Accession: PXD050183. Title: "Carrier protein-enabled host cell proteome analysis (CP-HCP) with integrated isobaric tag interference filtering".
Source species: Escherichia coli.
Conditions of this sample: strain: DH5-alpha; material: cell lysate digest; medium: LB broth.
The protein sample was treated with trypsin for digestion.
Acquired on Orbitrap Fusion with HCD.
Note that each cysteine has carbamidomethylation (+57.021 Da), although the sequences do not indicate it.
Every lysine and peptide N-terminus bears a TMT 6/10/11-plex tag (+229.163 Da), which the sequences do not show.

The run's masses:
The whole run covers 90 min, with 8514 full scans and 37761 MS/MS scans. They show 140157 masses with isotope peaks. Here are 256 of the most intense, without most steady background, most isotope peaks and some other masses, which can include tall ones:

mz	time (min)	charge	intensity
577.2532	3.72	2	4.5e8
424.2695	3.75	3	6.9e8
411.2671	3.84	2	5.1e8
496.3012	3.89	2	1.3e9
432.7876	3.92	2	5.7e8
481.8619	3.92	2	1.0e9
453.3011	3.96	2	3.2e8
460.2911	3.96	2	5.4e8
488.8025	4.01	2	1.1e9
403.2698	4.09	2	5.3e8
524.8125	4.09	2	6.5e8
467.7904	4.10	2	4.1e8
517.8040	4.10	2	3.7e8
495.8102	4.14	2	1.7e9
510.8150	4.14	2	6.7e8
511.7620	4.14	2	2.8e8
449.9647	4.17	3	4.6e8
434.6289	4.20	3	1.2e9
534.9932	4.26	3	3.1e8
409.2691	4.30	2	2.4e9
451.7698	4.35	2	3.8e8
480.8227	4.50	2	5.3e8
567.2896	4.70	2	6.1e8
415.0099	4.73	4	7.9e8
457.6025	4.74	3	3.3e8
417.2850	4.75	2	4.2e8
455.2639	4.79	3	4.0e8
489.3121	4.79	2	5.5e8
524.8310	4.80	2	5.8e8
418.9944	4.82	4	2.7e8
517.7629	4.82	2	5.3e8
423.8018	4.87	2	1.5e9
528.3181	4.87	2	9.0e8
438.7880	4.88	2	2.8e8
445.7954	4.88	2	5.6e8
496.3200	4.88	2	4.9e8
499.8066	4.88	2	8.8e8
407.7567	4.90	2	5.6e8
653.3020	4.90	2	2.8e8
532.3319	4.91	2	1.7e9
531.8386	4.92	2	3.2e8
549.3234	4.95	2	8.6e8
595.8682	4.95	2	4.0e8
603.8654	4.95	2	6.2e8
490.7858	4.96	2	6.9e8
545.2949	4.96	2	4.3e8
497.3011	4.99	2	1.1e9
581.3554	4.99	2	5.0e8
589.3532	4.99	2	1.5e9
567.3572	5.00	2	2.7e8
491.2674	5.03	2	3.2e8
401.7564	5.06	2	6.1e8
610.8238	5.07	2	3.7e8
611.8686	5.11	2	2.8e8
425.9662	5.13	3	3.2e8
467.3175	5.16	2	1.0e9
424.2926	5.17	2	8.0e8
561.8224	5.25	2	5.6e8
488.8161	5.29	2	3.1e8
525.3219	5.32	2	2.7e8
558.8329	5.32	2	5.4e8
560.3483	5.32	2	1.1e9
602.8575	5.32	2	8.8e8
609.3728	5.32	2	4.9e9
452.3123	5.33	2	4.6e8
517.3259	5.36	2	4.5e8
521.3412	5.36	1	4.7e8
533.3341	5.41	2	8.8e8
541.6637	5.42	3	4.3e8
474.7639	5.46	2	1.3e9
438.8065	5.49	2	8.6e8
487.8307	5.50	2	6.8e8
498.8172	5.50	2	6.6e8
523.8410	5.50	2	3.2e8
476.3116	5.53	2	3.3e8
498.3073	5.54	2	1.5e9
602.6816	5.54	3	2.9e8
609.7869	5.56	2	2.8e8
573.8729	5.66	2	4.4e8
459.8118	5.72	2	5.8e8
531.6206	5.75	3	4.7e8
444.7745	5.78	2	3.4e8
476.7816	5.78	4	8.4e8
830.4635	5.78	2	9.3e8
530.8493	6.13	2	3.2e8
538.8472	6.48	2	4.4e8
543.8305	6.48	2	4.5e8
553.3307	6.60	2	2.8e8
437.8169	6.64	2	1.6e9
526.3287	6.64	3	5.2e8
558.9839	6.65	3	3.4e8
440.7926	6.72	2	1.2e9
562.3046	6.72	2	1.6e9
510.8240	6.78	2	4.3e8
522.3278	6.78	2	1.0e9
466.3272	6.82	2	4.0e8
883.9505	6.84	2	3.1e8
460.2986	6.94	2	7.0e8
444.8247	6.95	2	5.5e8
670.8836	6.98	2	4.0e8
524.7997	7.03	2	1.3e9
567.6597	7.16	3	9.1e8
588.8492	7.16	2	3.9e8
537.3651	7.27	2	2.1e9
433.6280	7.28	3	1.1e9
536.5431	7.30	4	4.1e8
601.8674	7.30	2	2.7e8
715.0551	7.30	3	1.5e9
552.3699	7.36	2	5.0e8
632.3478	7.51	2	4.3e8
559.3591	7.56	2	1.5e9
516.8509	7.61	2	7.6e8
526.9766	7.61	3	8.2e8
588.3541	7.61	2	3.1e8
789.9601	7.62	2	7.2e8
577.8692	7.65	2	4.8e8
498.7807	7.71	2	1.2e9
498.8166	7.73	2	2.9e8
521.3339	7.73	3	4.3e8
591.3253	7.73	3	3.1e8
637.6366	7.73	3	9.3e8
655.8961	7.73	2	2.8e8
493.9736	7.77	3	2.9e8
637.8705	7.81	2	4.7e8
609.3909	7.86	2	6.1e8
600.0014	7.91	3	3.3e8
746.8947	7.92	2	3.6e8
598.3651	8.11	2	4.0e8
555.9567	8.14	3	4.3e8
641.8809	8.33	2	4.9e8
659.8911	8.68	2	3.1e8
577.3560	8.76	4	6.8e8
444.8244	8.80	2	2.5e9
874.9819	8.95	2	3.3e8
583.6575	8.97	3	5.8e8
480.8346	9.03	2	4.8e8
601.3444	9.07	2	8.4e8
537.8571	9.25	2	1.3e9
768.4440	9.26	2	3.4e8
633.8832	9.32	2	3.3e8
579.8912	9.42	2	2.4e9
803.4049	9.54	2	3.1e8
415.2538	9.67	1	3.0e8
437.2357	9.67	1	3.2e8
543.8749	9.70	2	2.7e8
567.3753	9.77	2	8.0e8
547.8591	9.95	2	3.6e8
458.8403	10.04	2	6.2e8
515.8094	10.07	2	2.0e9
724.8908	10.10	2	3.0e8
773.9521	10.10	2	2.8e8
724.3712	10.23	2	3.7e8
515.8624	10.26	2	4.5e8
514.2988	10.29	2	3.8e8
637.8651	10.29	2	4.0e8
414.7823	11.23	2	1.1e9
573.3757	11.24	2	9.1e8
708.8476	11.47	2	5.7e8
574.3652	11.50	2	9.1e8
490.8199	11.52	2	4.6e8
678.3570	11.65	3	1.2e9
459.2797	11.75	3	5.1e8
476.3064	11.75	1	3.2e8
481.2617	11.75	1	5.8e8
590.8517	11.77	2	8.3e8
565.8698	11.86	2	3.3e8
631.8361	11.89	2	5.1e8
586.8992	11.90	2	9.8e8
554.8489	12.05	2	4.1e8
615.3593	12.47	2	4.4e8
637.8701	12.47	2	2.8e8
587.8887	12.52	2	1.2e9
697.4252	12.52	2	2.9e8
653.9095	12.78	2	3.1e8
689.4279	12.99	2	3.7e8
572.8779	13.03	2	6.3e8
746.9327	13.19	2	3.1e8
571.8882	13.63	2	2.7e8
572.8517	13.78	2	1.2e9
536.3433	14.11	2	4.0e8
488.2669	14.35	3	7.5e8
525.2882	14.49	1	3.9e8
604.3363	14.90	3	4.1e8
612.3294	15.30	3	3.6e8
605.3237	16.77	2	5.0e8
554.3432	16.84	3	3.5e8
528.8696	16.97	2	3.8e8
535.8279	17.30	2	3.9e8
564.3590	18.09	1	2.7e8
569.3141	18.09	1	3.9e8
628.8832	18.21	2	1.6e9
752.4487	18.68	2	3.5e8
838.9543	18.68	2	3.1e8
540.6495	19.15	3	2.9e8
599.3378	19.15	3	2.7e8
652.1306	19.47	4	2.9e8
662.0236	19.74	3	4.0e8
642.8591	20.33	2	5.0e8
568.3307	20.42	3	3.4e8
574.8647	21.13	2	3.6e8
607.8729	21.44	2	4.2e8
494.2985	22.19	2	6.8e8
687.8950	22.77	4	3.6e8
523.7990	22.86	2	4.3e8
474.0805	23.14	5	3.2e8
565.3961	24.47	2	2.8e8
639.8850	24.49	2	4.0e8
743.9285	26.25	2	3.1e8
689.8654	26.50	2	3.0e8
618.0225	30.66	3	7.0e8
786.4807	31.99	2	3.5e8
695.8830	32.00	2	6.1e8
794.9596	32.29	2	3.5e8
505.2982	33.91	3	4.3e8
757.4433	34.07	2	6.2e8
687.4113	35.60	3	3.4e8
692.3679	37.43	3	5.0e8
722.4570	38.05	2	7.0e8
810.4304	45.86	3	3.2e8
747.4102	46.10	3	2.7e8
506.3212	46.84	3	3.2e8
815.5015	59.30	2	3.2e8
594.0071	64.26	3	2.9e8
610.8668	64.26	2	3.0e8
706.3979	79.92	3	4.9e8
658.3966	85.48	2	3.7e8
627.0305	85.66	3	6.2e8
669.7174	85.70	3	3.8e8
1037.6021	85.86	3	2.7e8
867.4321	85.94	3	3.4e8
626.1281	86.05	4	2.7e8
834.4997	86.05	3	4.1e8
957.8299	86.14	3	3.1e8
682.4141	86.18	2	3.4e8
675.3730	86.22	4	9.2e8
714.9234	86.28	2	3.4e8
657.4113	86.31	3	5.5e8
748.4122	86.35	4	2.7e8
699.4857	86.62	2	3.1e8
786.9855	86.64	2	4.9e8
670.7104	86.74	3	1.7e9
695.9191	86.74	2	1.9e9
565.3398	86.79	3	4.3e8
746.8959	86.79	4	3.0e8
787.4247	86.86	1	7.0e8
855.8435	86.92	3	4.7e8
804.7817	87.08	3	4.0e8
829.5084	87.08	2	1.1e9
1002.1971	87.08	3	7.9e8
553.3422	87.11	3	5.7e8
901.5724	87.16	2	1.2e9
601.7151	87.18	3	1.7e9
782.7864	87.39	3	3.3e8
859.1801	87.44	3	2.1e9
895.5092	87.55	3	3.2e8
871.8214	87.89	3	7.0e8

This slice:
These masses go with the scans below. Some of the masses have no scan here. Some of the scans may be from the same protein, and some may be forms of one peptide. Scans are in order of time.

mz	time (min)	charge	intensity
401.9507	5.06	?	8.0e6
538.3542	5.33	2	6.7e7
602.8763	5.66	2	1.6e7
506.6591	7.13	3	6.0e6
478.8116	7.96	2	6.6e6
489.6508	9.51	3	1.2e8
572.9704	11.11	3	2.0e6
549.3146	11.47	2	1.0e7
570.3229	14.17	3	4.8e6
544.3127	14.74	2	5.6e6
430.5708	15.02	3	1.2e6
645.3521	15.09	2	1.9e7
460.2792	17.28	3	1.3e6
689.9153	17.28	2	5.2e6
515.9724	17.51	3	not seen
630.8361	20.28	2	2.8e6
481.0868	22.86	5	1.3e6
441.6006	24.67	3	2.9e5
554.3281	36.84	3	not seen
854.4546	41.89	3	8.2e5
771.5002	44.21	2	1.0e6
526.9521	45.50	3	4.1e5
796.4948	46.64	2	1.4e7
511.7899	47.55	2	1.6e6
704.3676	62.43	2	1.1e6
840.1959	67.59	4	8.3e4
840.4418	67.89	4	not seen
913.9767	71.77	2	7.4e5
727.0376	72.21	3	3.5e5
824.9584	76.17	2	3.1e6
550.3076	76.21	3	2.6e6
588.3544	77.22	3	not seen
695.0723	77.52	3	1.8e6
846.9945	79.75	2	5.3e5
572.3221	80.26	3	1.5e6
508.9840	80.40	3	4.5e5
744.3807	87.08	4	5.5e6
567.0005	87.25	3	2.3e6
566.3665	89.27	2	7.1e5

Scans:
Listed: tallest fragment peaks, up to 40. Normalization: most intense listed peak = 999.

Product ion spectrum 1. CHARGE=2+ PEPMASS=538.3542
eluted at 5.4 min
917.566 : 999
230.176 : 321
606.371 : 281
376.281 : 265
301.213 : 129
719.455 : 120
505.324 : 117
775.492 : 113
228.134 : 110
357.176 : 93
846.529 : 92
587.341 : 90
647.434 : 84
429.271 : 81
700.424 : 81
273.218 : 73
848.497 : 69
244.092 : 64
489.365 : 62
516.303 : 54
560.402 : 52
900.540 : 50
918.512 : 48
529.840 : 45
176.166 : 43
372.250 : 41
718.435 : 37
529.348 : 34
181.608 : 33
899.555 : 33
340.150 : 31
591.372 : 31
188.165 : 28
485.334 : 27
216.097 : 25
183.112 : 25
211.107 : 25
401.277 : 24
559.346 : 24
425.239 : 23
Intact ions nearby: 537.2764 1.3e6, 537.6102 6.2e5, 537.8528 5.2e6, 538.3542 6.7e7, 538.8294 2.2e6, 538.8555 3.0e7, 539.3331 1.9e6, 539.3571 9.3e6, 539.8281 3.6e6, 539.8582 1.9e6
Assignments:
a1 273.218
b1 301.213
b2 372.250
y1 376.281
a3 401.277
b3 429.271
y2 489.365
b4 516.303
prec-H2O(2+) 529.348
prec-NH3(2+) 529.840
a5 559.346
y3 560.402
b5 587.341
y4 647.434
b6 700.424
y6 775.492
Rank 1: AAGSALK
Conf.: very high

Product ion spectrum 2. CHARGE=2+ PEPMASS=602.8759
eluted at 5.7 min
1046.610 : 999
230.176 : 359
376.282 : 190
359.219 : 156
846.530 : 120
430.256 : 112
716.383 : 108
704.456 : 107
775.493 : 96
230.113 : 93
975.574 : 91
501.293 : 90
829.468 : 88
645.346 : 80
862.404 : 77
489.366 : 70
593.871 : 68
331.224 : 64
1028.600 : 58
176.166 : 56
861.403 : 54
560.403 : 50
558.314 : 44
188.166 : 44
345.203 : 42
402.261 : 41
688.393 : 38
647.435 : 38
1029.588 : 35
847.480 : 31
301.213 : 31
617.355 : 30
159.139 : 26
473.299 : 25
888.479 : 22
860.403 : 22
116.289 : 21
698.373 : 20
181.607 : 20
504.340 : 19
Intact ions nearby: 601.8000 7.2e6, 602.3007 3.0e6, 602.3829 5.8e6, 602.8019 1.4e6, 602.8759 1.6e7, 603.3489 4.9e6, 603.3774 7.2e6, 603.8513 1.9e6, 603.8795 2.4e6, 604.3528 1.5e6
Compared with scan 1, the neutral mass is about 129.04 Da heavier. Recurring here: scan 1's y1, y2, y3, y4 and y6. Moved by the same mass: scan 1's b1 to 430.256 (b2 here), b2 to 501.293 (b3 here), b3 to 558.314 (b4 here), b4 to 645.346 (b5 here), b5 to 716.383 (b6 here).
Assignments:
a1 331.224
b1 359.219
y1 376.282
a2 402.261
b2 430.256
a3 473.299
y2 489.366
b3 501.293
b4 558.314
y3 560.403
prec-H2O(2+) 593.871
a5 617.355
b5 645.346
y4 647.435
a6 688.393
b6-H2O 698.373
y5 704.456
b6 716.383
y6 775.493
b7 829.468
y7 846.530
Rank 1: EAAGSALK
Conf.: very high

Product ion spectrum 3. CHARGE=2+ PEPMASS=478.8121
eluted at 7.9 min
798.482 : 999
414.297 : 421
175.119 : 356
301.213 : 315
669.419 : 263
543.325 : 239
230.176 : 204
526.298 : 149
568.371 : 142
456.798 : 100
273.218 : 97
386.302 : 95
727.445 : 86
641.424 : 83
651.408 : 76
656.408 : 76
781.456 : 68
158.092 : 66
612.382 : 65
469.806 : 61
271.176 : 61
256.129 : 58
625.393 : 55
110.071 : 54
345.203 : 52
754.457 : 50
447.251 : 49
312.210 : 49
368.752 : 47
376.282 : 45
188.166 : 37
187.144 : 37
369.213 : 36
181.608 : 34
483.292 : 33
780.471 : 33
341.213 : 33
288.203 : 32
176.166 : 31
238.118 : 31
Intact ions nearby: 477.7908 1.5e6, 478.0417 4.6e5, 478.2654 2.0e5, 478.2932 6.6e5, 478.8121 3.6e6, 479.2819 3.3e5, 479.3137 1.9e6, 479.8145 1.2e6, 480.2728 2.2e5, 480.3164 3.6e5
Assignments:
y1-NH3 158.092
y1 175.119
internal PGT-H2O 238.118
internal PGT 256.129
y2-NH3 271.176
y2 288.203
b1 301.213
internal IPGT 369.213
a2 386.302
b2 414.297
prec-H2O(2+) 469.806
y5-NH3 526.298
y5 543.325
b4 568.371
a5 641.424
b5-H2O 651.408
y6 656.408
b5 669.419
Rank 1: AIPGTIR
Conf.: moderate

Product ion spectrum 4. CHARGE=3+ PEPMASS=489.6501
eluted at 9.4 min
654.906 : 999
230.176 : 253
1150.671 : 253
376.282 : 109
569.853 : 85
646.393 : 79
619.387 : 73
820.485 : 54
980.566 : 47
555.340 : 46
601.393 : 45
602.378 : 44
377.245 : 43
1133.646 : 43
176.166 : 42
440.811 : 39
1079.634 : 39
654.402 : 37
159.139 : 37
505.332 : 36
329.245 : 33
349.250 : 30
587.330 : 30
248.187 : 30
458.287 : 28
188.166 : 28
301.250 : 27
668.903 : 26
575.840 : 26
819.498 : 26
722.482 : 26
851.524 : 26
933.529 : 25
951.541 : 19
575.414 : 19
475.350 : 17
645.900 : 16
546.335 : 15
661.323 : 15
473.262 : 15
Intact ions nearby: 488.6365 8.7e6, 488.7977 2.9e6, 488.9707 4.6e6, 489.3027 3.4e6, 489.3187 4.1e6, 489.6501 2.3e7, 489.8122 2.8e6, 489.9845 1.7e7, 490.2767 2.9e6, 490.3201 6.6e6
Assignments: no ion series assigned
Rank 1: no confident match

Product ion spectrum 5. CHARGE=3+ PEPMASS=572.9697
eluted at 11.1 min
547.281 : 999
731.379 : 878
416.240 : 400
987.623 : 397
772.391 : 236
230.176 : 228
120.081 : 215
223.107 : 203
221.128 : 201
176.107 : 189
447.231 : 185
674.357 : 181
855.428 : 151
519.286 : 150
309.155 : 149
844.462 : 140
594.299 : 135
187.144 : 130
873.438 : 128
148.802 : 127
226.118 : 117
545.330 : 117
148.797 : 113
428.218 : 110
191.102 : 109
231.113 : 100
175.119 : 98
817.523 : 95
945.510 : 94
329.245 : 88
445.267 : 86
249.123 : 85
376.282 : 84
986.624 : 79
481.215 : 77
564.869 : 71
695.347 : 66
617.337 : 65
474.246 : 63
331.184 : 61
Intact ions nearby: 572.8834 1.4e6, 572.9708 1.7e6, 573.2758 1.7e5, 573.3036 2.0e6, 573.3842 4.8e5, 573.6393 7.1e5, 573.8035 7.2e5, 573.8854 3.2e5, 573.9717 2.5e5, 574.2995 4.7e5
Assignments:
y1 175.119
internal PQ 226.118
y4 447.231
y6 617.337
y7 674.357
y8 731.379
b5 772.391
y9 844.462
b6-H2O 855.428
b6 873.438
y10 945.510
Rank 1: GEMPQTIGGGIGQSR
Conf.: very high

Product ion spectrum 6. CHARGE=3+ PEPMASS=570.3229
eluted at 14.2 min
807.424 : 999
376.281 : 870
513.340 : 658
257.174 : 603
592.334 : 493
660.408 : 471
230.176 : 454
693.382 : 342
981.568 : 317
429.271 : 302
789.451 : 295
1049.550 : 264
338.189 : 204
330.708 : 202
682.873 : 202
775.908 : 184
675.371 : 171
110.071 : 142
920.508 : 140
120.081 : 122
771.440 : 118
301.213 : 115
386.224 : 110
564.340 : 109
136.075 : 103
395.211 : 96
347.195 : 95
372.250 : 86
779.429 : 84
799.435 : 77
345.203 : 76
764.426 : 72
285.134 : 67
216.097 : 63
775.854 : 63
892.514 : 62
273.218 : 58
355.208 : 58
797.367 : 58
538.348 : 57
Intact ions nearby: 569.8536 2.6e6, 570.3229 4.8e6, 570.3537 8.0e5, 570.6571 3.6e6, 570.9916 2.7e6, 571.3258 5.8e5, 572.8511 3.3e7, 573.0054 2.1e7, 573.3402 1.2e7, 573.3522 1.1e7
Assignments:
H immonium 110.071
F immonium 120.081
Y immonium 136.075
internal TN 216.097
y2(2+) 257.174
a1 273.218
b1 301.213
y3(2+) 330.708
b2 372.250
y1 376.281
y4-H2O(2+) 386.224
b3 429.271
y2 513.340
a4 564.340
b4 592.334
y3 660.408
b5-H2O 675.371
b5 693.382
y4-H2O 771.440
a6 779.429
y4 789.451
b6 807.424
a7 892.514
b7 920.508
b8 1049.550
Rank 1: AAGYTNIEFHK
Conf.: very high

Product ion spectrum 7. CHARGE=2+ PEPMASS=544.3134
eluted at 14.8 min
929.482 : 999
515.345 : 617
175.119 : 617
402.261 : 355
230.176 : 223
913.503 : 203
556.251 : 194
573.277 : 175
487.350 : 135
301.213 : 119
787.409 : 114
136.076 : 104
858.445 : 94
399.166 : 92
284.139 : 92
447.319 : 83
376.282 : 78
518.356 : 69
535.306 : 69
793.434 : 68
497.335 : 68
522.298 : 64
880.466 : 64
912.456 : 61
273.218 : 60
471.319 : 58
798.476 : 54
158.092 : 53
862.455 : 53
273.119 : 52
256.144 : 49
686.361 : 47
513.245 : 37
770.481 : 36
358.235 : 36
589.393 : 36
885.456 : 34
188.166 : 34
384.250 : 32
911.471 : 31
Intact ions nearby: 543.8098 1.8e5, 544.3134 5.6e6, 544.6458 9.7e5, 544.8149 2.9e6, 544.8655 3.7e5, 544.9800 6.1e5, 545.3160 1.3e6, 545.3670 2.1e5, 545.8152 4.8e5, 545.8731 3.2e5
Assignments:
y1-NH3 158.092
y1 175.119
internal PW-CO 256.144
y2-NH3 273.119
internal PW 284.139
b2-H2O 384.250
internal PWD 399.166
b2 402.261
a3 487.350
b3-H2O 497.335
b3 515.345
prec-H2O(2+) 535.306
y4-NH3 556.251
y4 573.277
y5 686.361
a5 770.481
y6 787.409
b5 798.476
b6 913.503
Rank 1: ATIPWDR
Conf.: very high

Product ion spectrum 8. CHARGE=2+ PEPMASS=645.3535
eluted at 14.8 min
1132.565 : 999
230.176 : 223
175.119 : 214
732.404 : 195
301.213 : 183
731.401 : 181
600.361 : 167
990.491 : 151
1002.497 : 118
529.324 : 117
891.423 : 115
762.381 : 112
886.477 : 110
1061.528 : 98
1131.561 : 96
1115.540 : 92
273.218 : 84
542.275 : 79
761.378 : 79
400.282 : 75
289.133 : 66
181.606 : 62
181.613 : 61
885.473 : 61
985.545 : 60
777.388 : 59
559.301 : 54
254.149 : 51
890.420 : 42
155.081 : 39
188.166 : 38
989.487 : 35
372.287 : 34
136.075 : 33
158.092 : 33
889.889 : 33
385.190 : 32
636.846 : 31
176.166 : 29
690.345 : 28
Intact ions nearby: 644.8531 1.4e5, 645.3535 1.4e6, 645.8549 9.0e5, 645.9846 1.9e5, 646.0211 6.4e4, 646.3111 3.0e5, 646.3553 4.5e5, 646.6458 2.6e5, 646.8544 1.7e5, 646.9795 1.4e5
Assignments:
y1-NH3 158.092
y1 175.119
internal PGV 254.149
y2-NH3 289.133
b1 301.213
a2 372.287
internal MPGV 385.190
b2 400.282
b3 529.324
y5-NH3 542.275
y5 559.301
b4 600.361
prec-NH3(2+) 636.846
y6 690.345
b5 731.401
y7 761.378
b7 885.473
y8 890.420
y9 989.487
Rank 1: AVEAMPGVMR
Conf.: very high

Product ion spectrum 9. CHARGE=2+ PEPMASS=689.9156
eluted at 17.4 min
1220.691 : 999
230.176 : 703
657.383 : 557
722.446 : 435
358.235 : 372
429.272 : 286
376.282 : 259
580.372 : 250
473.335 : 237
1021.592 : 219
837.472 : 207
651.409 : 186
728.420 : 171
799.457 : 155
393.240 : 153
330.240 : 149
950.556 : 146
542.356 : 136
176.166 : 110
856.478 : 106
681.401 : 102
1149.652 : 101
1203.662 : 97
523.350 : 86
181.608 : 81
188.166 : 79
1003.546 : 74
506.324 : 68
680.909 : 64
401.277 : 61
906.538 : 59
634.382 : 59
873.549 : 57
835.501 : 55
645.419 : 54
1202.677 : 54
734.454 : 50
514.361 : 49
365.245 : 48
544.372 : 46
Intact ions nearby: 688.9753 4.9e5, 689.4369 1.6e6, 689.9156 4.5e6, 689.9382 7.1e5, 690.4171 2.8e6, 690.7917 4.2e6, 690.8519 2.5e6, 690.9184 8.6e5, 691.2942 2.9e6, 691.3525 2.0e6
Assignments:
a1 330.240
b1 358.235
y1 376.282
a2 401.277
b2 429.272
y2-NH3 506.324
a3 514.361
y2 523.350
b3 542.356
y3 580.372
y4-NH3 634.382
y4 651.409
b4 657.383
prec-H2O(2+) 680.909
prec-NH3(2+) 681.401
y5 722.446
b5 728.420
b6 799.457
y6 837.472
b7 856.478
y7 950.556
b8 1003.546
y8 1021.592
Rank 1: QALDAAGFK
Conf.: very high

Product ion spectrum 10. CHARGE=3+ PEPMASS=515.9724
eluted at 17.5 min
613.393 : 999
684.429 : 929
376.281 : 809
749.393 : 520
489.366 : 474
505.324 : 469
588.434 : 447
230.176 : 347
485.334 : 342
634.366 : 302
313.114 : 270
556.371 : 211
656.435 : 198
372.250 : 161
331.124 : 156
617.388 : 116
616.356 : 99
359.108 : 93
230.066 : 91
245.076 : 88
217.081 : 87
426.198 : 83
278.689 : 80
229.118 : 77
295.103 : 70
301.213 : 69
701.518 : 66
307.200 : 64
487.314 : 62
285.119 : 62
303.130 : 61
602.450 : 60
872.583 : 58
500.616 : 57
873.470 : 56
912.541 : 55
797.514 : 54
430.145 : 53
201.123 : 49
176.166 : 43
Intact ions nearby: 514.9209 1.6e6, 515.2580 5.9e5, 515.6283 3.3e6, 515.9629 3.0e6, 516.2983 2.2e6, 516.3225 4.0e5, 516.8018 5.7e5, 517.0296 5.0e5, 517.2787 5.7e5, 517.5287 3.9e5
Assignments:
b1 301.213
b2 372.250
y1 376.281
b3 485.334
y2-H2O 487.314
y2 505.324
b4 556.371
b5 613.393
y3-H2O 616.356
y3 634.366
a6 656.435
b6 684.429
y4 749.393
b7 797.514
b8 912.541
Rank 1: AALAGAIDEEK
Conf.: very high

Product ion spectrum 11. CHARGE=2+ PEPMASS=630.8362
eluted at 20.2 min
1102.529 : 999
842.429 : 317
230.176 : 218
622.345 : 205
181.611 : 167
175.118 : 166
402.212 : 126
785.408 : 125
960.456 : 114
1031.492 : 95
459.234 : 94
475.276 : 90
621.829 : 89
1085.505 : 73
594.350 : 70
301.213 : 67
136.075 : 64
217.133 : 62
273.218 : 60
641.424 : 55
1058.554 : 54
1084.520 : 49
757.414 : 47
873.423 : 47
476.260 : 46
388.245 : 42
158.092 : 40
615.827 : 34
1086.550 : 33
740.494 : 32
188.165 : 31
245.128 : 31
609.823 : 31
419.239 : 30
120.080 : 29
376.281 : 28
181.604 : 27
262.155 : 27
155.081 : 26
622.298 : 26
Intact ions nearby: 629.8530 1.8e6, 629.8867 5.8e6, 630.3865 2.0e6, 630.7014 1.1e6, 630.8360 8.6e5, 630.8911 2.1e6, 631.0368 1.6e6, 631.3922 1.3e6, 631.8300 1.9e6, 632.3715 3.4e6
Assignments:
F immonium 120.080
Y immonium 136.075
internal GP 155.081
y1-NH3 158.092
y1 175.118
internal PF-CO 217.133
internal PF 245.128
b1 301.213
b2 388.245
y3-NH3 402.212
y3 419.239
y4-NH3 459.234
b3 475.276
y4 476.260
a4 594.350
prec-H2O(2+) 621.829
y5-NH3 622.298
b4 622.345
a5 757.414
b5 785.408
b6 842.429
y7 873.423
y8 960.456
a8 1058.554
b8 1086.550
Rank 1: ASSFYGPFR
Conf.: very high

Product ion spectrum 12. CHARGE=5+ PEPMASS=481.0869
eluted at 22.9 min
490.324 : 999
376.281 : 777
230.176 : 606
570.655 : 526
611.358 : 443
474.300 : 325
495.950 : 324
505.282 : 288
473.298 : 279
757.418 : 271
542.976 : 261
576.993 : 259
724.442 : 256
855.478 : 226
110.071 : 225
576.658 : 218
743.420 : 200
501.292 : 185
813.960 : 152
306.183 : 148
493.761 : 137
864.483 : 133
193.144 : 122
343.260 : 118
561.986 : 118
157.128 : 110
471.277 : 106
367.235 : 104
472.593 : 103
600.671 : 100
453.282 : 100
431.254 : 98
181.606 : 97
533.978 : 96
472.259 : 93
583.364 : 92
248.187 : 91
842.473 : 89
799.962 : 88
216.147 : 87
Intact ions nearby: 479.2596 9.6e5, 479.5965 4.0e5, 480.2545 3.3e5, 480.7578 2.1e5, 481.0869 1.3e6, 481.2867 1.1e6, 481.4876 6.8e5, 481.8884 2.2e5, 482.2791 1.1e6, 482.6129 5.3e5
Assignments:
H immonium 110.071
b3(2+) 306.183
b1 343.260
internal PGVL 367.235
y1 376.281
b5(2+) 431.254
b10(3+) 472.259
b10(3+) isotope 472.593
y2-NH3 473.298
b2 474.300
y2 490.324
b11(3+) 505.282
b12(3+) 542.976
b13(3+) 576.658
b13(3+) isotope 576.993
a3 583.364
b3 611.358
b4 724.442
b11(2+) 757.418
b12(2+) 813.960
b13-H2O(2+) 855.478
b13(2+) 864.483
Rank 1: LMHIHENRPGVLTALNK
Conf.: very high

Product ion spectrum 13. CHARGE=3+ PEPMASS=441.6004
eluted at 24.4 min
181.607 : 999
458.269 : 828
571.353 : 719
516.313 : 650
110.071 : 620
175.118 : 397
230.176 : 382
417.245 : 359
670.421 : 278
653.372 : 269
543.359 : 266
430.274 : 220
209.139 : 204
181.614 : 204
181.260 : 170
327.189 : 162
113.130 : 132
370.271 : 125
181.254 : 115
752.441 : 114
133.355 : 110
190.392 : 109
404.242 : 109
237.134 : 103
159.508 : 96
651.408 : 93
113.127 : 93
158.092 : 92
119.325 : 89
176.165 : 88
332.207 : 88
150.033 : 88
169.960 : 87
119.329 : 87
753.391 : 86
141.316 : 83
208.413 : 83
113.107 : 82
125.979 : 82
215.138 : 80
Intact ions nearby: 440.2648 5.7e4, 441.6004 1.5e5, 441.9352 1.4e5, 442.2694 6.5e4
Assignments:
H immonium 110.071
y1-NH3 158.092
y1 175.118
internal VH-CO 209.139
internal VH 237.134
y5(2+) 327.189
b5(2+) 404.242
y3 417.245
y4 516.313
b3 571.353
y5 653.372
b4 670.421
y6 752.441
Rank 1: PMIVHVLER
Conf.: very high

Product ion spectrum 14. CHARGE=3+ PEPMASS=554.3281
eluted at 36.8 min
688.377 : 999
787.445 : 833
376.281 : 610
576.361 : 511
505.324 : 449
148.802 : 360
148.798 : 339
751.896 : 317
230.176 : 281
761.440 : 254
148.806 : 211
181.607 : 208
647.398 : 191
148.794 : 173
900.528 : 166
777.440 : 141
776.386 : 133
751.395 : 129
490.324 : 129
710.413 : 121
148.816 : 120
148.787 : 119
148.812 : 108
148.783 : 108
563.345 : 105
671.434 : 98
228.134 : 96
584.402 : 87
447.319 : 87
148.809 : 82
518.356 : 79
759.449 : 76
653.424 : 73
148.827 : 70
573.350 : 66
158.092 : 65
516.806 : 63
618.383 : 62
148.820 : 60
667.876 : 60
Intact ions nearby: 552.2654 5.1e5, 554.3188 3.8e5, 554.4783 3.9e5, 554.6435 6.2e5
Assignments:
y1 376.281
y2 505.324
b3 573.350
y3 576.361
y4 647.398
b4 688.377
a5 759.449
y5 761.440
b5 787.445
b6 900.528
Rank 1: LTEDVINAAEK
Conf.: very high

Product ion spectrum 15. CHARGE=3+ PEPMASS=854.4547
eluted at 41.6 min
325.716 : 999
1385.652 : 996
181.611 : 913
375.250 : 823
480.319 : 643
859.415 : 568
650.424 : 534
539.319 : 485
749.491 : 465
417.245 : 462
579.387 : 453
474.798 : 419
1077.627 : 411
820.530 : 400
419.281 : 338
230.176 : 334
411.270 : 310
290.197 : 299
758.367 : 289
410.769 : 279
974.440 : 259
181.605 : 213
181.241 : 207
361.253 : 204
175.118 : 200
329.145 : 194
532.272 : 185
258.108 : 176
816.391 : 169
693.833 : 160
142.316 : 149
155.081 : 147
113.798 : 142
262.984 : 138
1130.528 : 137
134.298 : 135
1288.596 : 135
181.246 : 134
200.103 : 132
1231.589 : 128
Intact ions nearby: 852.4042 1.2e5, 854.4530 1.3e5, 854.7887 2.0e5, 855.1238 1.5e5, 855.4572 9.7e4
Assignments:
internal PG 155.081
y1 175.118
internal AQ 200.103
internal QE 258.108
b3(2+) 290.197
b4(2+) 325.716
internal AQE 329.145
b5(2+) 375.250
b6(2+) 410.769
y3 417.245
b7(2+) 474.798
b2 480.319
y4 532.272
b8(2+) 539.319
b3 579.387
b4 650.424
b5 749.491
y6 758.367
b6 820.530
y7 859.415
y8 974.440
b8 1077.627
y10 1130.528
y11 1231.589
y12 1288.596
y13 1385.652
Rank 1: IHVAVAQEVPGTGVDTPEDLER
Conf.: very high

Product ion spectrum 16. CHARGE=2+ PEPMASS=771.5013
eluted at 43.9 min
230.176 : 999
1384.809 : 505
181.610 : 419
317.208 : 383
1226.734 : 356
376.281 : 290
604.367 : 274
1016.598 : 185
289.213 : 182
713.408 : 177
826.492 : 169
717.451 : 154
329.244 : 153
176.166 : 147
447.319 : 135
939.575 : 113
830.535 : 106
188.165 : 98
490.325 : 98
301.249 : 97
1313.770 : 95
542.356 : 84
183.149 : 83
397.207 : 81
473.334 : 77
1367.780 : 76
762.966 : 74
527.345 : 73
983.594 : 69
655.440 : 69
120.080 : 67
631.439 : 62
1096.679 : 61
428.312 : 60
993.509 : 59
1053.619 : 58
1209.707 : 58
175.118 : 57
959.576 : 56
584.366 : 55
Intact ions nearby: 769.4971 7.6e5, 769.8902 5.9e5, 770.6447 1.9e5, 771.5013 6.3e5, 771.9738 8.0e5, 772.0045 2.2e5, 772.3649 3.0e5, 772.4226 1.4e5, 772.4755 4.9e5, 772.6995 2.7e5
Assignments:
a1 301.249
b1 329.244
y1 376.281
b2 428.312
y2 447.319
b3 542.356
y4 631.439
b4 655.440
Rank 1: VVNLQQAIAK
Conf.: very high

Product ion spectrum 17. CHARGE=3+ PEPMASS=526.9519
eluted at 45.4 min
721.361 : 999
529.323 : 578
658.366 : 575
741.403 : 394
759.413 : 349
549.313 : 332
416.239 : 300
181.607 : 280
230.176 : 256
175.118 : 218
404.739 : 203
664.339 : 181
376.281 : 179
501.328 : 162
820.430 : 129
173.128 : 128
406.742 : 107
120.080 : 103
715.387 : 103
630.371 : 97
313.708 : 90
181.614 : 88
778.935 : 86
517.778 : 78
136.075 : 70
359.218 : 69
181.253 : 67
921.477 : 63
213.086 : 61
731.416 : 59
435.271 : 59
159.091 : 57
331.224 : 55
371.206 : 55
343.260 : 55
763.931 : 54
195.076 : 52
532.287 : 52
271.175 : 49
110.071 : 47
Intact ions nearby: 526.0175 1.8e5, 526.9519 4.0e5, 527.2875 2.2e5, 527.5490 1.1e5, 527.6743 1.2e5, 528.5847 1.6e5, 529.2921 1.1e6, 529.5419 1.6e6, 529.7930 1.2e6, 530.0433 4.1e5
Assignments:
F immonium 120.080
y1 175.118
y2-NH3 271.175
y3 435.271
a3 501.328
b3 529.323
y4-NH3 532.287
y4 549.313
b4 658.366
y5 664.339
y6 721.361
a5 731.416
b5-H2O 741.403
b5 759.413
y7 820.430
y8 921.477
Rank 1: EGLETVGDNFLR
Conf.: very high

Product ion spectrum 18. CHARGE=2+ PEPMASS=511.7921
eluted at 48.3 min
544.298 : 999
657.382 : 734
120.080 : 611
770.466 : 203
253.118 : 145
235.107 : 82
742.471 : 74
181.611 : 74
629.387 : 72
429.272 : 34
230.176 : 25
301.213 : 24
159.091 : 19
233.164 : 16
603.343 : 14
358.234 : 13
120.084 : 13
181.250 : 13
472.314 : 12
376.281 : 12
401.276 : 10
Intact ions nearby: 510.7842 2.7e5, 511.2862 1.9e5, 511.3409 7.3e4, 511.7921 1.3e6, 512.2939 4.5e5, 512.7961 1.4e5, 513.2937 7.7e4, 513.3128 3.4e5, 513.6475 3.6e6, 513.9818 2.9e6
Assignments:
F immonium 120.080
y2-H2O 235.107
y2 253.118
b1 301.213
b2 358.234
a3 401.276
b3 429.272
b4 544.298
a5 629.387
b5 657.382
a6 742.471
b6 770.466
Rank 1: AGADLIFS
Conf.: very high

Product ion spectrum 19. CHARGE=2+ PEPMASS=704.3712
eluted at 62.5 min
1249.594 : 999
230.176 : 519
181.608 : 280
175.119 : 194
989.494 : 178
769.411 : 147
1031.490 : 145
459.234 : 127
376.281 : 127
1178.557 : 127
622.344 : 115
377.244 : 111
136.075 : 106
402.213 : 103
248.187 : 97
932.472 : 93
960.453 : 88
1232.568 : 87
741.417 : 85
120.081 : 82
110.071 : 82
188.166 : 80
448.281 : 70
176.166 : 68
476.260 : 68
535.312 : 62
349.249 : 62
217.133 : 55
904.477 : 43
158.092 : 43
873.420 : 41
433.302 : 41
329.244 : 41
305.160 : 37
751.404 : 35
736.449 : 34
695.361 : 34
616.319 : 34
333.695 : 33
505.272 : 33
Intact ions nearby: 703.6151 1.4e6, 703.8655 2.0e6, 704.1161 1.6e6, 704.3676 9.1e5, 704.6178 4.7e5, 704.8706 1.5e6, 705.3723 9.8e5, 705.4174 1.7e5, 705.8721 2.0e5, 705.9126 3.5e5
Against scan 11, the neutral mass is about 147.07 Da heavier. Shared peaks include scan 11's y1, y4, y7 and y8. Shifted by that mass: that scan's b1 to 448.281 (b2 here), b2 to 535.312 (b3 here), b3 to 622.344 (b4 here), b4 to 769.411 (b5 here), b5 to 932.472 (b6 here).
Assignments:
F immonium 120.081
Y immonium 136.075
y1-NH3 158.092
y1 175.119
y2-NH3 305.160
a1 349.249
b1 377.244
y3-NH3 402.213
b2 448.281
y4-NH3 459.234
y4 476.260
b3 535.312
b4 622.344
prec-H2O(2+) 695.361
a5 741.417
b5-H2O 751.404
b5 769.411
y7 873.420
a6 904.477
b6 932.472
y8 960.453
b7 989.494
y9 1031.490
Rank 1: FASSFYGPFR
Conf.: very high

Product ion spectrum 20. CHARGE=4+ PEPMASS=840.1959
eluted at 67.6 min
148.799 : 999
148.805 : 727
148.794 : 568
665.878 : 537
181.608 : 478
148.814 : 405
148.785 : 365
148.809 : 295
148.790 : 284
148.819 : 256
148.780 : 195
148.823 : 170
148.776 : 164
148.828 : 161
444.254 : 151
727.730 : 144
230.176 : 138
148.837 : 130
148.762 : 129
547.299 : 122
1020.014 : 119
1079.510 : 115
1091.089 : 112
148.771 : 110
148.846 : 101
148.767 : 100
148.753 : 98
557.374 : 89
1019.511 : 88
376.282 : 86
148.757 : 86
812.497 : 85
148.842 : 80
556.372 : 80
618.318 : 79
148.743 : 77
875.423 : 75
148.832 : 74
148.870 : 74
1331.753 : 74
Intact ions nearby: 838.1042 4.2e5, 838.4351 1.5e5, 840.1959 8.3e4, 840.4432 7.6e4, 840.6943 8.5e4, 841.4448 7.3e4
Assignments:
b7(3+) 444.254
b10(3+) 547.299
y6 618.318
b7(2+) 665.878
y8 875.423
y10 1079.510
Rank 1: EDRLDKDPPDLIAGADVGFEQGGEVTR
Conf.: low

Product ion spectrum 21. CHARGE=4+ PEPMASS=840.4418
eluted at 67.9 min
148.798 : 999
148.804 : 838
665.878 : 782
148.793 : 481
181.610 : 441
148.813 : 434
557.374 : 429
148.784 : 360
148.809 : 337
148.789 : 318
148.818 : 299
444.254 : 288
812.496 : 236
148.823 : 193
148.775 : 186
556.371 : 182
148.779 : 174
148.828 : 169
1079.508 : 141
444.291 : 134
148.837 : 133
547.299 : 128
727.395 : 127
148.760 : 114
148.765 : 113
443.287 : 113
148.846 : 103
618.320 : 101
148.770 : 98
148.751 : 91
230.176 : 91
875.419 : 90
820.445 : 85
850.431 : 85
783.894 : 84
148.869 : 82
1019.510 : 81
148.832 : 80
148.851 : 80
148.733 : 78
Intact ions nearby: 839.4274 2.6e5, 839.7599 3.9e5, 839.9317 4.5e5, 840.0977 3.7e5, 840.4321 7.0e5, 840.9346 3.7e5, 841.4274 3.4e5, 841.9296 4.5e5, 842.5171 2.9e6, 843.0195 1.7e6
Assignments:
b7(3+) 444.254
b10(3+) 547.299
y6 618.320
b7(2+) 665.878
b16(3+) 727.395
b10(2+) 820.445
y8 875.419
y10 1079.508
Rank 1: EDRLDKDPPDLIAGADVGFEQGGEVTR picked at isotope +1
Conf.: low

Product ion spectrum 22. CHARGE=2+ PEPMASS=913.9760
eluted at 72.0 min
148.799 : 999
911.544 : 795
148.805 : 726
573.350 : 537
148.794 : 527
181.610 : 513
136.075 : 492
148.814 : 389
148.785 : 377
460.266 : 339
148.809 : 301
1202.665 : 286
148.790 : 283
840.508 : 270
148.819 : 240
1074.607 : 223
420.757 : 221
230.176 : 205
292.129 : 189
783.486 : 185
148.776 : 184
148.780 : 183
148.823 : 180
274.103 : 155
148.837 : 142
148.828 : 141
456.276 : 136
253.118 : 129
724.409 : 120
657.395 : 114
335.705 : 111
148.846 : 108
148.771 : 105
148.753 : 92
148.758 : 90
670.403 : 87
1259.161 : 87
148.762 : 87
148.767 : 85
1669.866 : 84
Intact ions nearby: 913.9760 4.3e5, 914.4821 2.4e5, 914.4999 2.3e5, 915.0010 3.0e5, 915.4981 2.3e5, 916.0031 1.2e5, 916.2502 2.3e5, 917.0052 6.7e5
Assignments:
Y immonium 136.075
y2 253.118
internal SGE 274.103
internal GAY 292.129
b2 460.266
b3 573.350
b4 670.403
b5 783.486
b6 840.508
b7 911.544
b8 1074.607
b9 1202.665
Rank 1: TELPIGAYQVSGEYA
Conf.: very high

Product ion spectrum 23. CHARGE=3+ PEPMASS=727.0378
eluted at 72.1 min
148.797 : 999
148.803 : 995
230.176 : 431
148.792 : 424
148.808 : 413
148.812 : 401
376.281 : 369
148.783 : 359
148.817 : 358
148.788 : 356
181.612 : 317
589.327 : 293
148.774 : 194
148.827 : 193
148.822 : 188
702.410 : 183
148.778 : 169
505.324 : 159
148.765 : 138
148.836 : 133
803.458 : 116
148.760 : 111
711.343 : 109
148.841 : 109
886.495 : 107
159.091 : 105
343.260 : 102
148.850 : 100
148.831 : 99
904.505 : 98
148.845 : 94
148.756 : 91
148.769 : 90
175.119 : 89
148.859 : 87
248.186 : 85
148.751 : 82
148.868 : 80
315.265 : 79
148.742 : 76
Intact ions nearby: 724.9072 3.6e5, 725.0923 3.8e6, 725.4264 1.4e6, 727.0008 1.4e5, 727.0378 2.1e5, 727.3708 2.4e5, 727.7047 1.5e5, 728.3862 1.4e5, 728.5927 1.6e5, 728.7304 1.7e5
Assignments: no ion series assigned
Rank 1: no confident match

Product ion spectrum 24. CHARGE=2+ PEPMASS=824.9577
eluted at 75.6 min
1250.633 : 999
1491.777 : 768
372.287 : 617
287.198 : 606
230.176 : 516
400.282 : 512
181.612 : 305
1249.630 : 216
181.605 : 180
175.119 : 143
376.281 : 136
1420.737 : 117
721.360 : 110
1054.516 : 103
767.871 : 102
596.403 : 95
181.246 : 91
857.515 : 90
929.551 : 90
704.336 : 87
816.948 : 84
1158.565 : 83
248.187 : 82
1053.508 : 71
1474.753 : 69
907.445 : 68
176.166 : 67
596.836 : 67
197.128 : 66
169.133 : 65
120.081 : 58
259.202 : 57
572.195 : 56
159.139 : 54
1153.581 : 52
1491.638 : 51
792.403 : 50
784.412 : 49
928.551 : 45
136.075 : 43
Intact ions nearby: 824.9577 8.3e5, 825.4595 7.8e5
Assignments:
F immonium 120.081
y1 175.119
a1 259.202
a2 372.287
b2 400.282
b4 596.403
y6-NH3 704.336
y6 721.360
y7 792.403
b6 857.515
b7 928.551
y9 1053.508
y11 1249.630
Rank 1: GIPVFNAPFSNTR
Conf.: high

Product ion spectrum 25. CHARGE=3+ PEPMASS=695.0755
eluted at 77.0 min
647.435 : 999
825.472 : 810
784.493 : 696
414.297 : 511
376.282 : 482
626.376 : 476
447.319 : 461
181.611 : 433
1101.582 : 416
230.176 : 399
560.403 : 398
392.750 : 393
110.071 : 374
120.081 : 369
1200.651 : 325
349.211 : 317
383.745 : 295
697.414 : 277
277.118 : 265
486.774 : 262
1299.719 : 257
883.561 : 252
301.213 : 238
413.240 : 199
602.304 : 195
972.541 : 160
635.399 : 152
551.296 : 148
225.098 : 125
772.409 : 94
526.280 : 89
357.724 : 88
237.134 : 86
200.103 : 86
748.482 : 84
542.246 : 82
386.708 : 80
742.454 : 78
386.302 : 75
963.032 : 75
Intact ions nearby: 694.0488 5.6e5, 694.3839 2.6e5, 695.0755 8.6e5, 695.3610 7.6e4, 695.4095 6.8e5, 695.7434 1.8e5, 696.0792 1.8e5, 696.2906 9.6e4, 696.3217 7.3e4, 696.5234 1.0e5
Assignments:
H immonium 110.071
F immonium 120.081
internal AQ 200.103
internal HS 225.098
internal VH 237.134
internal FE 277.118
b1 301.213
y1 376.282
y5-H2O(2+) 383.745
a2 386.302
y5(2+) 392.750
b2 414.297
y2 447.319
y3 560.403
b4 626.376
y4 647.435
b5 697.414
y5 784.493
b6 825.472
y6 883.561
b7 972.541
b8 1101.582
b9 1200.651
b10 1299.719
Rank 1: ALPDAQFEVVHSLAK
Conf.: very high

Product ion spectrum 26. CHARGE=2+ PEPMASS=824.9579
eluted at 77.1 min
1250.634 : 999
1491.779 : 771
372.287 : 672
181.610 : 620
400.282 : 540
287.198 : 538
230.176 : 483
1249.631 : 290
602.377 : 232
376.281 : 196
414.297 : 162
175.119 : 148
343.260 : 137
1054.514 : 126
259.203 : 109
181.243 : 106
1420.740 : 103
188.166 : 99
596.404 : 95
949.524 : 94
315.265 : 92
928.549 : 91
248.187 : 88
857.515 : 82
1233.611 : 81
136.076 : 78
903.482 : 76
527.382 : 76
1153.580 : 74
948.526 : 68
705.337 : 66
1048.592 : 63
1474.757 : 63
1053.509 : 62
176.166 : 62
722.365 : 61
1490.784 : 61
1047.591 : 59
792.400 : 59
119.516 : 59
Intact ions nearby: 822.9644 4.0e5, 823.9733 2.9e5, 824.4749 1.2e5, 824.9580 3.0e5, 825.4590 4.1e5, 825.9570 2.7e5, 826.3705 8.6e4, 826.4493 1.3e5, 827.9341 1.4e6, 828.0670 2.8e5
The same precursor as scan 24, but 2 min later. Shared peaks include scan 24's b2, b4, b6, b7, y1, y7, y9 and y11.
Assignments:
y1 175.119
a2 372.287
b2 400.282
b4 596.404
y7 792.400
b6 857.515
b7 928.549
y9 1053.509
y11 1249.631
Rank 1: GIPVFNAPFSNTR
Conf.: high

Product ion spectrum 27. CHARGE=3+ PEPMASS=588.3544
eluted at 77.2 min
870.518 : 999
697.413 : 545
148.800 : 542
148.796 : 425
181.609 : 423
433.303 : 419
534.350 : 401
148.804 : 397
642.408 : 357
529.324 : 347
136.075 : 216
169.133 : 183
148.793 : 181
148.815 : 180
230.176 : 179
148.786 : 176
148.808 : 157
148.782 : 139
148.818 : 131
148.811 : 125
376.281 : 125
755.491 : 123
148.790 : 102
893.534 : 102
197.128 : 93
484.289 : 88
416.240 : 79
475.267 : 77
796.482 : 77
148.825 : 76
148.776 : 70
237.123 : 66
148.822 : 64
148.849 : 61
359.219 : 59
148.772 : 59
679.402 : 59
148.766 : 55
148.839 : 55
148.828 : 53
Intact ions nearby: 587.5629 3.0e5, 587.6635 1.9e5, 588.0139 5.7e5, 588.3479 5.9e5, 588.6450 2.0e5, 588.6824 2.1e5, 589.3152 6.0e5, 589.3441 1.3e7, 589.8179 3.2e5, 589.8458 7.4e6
Assignments:
Y immonium 136.075
b1 359.219
y1 376.281
b2 416.240
y2 433.303
b3 529.324
y3 534.350
b4 642.408
y4-H2O 679.402
y4 697.413
b5 755.491
y5 796.482
b6 870.518
y6 893.534
Rank 1: EGILLDPVYTGK
Conf.: very high

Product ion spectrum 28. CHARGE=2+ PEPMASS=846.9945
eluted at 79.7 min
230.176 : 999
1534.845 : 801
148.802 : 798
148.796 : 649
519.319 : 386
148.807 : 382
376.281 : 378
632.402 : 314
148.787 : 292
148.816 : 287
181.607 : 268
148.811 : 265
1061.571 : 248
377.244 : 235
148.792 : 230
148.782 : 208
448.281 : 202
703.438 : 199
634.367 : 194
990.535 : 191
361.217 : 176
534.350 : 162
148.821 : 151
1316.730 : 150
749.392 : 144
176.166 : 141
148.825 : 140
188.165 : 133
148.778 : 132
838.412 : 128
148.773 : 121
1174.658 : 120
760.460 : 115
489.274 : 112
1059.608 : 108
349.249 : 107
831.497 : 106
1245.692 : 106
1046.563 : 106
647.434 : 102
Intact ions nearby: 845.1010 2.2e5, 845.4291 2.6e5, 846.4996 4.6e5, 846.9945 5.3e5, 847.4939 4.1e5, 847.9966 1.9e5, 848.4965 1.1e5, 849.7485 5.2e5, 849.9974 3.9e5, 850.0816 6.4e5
Relative to scan 10, the neutral mass is about 147.08 Da heavier. Recurring here: that scan's y1, y3 and y4. Moved by the same mass: scan 10's b1 to 448.281 (b2 here), b2 to 519.319 (b3 here), b3 to 632.402 (b4 here), b4 to 703.438 (b5 here), b5 to 760.460 (b6 here).
Assignments:
a1 349.249
y1 376.281
b1 377.244
b2 448.281
b3 519.319
b4 632.402
y3 634.367
b5 703.438
y4 749.392
b6 760.460
b7 831.497
y7 990.535
b9 1059.608
y8 1061.571
y9 1174.658
y10 1245.692
y11 1316.730
Rank 1: FAALAGAIDEEK
Conf.: very high

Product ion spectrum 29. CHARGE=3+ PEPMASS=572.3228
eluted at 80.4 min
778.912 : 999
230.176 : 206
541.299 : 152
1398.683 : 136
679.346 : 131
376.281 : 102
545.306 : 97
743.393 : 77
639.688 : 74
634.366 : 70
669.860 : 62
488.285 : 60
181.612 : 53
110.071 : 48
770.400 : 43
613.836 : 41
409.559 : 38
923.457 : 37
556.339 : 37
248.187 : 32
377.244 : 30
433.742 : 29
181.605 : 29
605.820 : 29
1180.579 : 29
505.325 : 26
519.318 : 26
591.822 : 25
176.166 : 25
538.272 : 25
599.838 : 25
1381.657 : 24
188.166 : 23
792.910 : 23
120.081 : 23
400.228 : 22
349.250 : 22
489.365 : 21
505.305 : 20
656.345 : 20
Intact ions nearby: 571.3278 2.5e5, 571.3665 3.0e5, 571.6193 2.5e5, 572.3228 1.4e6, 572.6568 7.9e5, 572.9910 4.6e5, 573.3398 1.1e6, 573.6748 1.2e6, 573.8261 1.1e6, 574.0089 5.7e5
Assignments:
F immonium 120.081
a1 349.250
y1 376.281
b1 377.244
y2-NH3 488.285
y2 505.325
b3 519.318
y3 656.345
y11(2+) 669.860
Rank 1: FAALAGAIDEEK plus a sodium ion in place of a proton (+21.982 Da), site not determined
Conf.: low

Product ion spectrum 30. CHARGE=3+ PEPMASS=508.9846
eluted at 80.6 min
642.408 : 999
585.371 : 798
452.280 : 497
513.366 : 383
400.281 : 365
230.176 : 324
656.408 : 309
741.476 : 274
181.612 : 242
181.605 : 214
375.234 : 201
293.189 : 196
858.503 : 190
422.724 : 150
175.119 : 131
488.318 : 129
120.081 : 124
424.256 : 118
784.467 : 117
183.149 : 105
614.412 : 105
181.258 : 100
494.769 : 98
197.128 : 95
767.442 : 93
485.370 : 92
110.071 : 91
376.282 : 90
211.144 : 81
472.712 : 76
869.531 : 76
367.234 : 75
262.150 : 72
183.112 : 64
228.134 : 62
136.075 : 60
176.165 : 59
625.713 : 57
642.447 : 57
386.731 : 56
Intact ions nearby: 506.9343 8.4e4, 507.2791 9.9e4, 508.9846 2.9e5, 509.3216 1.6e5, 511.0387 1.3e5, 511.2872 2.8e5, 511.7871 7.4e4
Assignments:
y1 175.119
internal PI-CO 183.149
internal PI 211.144
internal VQ 228.134
y2 262.150
y5(2+) 293.189
y3 375.234
y4 488.318
y5 585.371
b4 642.408
y6 656.408
b5 741.476
y7-NH3 767.442
y7 784.467
b6 869.531
Rank 1: GLIEVQAPILSR
Conf.: very high

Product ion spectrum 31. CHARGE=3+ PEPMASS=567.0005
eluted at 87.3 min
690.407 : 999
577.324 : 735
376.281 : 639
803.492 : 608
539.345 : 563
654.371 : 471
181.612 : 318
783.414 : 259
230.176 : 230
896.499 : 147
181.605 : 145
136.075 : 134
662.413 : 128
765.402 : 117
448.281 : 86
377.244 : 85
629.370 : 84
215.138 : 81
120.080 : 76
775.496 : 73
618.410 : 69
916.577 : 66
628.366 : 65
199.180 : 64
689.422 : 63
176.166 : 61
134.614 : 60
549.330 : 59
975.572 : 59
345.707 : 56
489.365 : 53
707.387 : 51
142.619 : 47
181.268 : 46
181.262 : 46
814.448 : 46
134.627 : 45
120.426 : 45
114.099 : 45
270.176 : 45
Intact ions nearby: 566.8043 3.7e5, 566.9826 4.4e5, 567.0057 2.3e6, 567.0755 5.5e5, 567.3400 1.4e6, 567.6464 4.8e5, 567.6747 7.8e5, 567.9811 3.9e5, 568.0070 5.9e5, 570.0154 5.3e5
Assignments:
Y immonium 136.075
y2(2+) 270.176
y1 376.281
y2 539.345
a3 549.330
b3 577.324
a4 662.413
b4 690.407
Rank 1: YPSLELVEYK
Conf.: very low
Other candidates: YPSLLEVEYK [very low]
These differ by one swap of neighbours.

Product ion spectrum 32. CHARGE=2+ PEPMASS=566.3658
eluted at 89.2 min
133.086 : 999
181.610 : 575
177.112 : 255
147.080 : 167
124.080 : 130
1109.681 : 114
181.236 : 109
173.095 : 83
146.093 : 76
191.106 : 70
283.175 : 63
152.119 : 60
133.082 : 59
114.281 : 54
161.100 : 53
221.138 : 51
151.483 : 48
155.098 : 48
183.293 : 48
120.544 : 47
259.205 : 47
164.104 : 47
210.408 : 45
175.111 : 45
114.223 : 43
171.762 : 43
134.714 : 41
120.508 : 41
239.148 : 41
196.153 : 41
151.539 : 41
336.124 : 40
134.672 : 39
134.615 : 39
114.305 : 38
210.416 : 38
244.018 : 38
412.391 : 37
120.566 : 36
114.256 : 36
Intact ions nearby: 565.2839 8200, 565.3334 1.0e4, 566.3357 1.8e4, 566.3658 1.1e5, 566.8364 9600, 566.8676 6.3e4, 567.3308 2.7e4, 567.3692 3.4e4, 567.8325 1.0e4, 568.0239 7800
Assignments: no ion series assigned
Rank 1: unidentified

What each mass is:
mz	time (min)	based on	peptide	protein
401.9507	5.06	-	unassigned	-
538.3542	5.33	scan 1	AAGSALK	hemB
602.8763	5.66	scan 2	EAAGSALK	hemB
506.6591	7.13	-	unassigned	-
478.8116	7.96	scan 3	AIPGTIR (uncertain)	serA, if the peptide is right
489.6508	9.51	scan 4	unassigned	-
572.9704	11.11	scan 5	GEMPQTIGGGIGQSR	asnA
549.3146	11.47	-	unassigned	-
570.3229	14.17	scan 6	AAGYTNIEFHK	serA
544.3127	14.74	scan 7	ATIPWDR	kdsB
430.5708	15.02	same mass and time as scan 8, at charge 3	AVEAMPGVMR	hemB
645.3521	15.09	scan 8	AVEAMPGVMR	hemB
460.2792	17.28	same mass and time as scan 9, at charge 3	QALDAAGFK	hemB
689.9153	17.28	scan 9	QALDAAGFK	hemB
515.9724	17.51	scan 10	AALAGAIDEEK	hemB
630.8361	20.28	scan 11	ASSFYGPFR	hemB
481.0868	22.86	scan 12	LMHIHENRPGVLTALNK	serA
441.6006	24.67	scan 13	PMIVHVLER	kdsB
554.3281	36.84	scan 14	LTEDVINAAEK	serA
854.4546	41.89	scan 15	IHVAVAQEVPGTGVDTPEDLER	kdsB
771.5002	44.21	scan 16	VVNLQQAIAK	dcyD
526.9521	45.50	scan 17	EGLETVGDNFLR	kdsB
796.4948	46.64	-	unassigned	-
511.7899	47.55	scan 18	AGADLIFS	hemB
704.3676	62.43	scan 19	FASSFYGPFR	hemB
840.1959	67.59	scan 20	EDRLDKDPPDLIAGADVGFEQGGEVTR (uncertain)	nfi, if the peptide is right
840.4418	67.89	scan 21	EDRLDKDPPDLIAGADVGFEQGGEVTR picked at isotope +1 (uncertain)	nfi, if the peptide is right
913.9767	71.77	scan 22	TELPIGAYQVSGEYA	hemB
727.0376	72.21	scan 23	unassigned	-
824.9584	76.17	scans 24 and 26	GIPVFNAPFSNTR	serA
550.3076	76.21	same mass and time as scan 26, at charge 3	GIPVFNAPFSNTR	serA
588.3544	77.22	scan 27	EGILLDPVYTGK	dcyD
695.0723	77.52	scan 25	ALPDAQFEVVHSLAK	asnA
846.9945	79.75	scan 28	FAALAGAIDEEK	hemB
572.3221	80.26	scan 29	FAALAGAIDEEK plus a sodium ion in place of a proton (+21.982 Da), site not determined (only a guess)	hemB, if the peptide is right
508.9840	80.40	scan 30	GLIEVQAPILSR	asnA
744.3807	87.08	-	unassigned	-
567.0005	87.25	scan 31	YPSLELVEYK (only a guess)	nfi, if the peptide is right
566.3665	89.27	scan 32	unassigned	-

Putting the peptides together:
- Scans 1, 2, 8, 9, 10, 11, 18, 19, 22 and 28: 10 peptides of Delta-aminolevulinic acid dehydratase (hemB, P0ACB2). These scans cover residues 46-55, 177-185, 196-213, 263-277, 281-292 and 304-311 of its 324 residues. Scan 29 may belong here too.
- Scans 5, 25 and 30: 3 peptides of Aspartate--ammonia ligase (asnA, P63624). These scans cover residues 28-39, 61-75 and 285-299 of its 330 residues.
- Scans 6, 12, 14, 24 and 26: 4 peptides of D-3-phosphoglycerate dehydrogenase (serA, P0A9T2). These scans cover residues 29-39, 65-75, 98-110 and 340-356 of its 410 residues. Scan 3 may belong here too.
- Scans 7, 13, 15 and 17: 4 peptides of 3-deoxy-manno-octulosonate cytidylyltransferase (kdsB, P04951). These scans cover residues 28-36, 158-164, 169-180 and 221-242 of its 248 residues.
- Scans 16 and 27: 2 peptides of D-cysteine desulfhydrase (dcyD, Q8XBC7). These scans cover residues 231-240 and 279-290 of its 328 residues.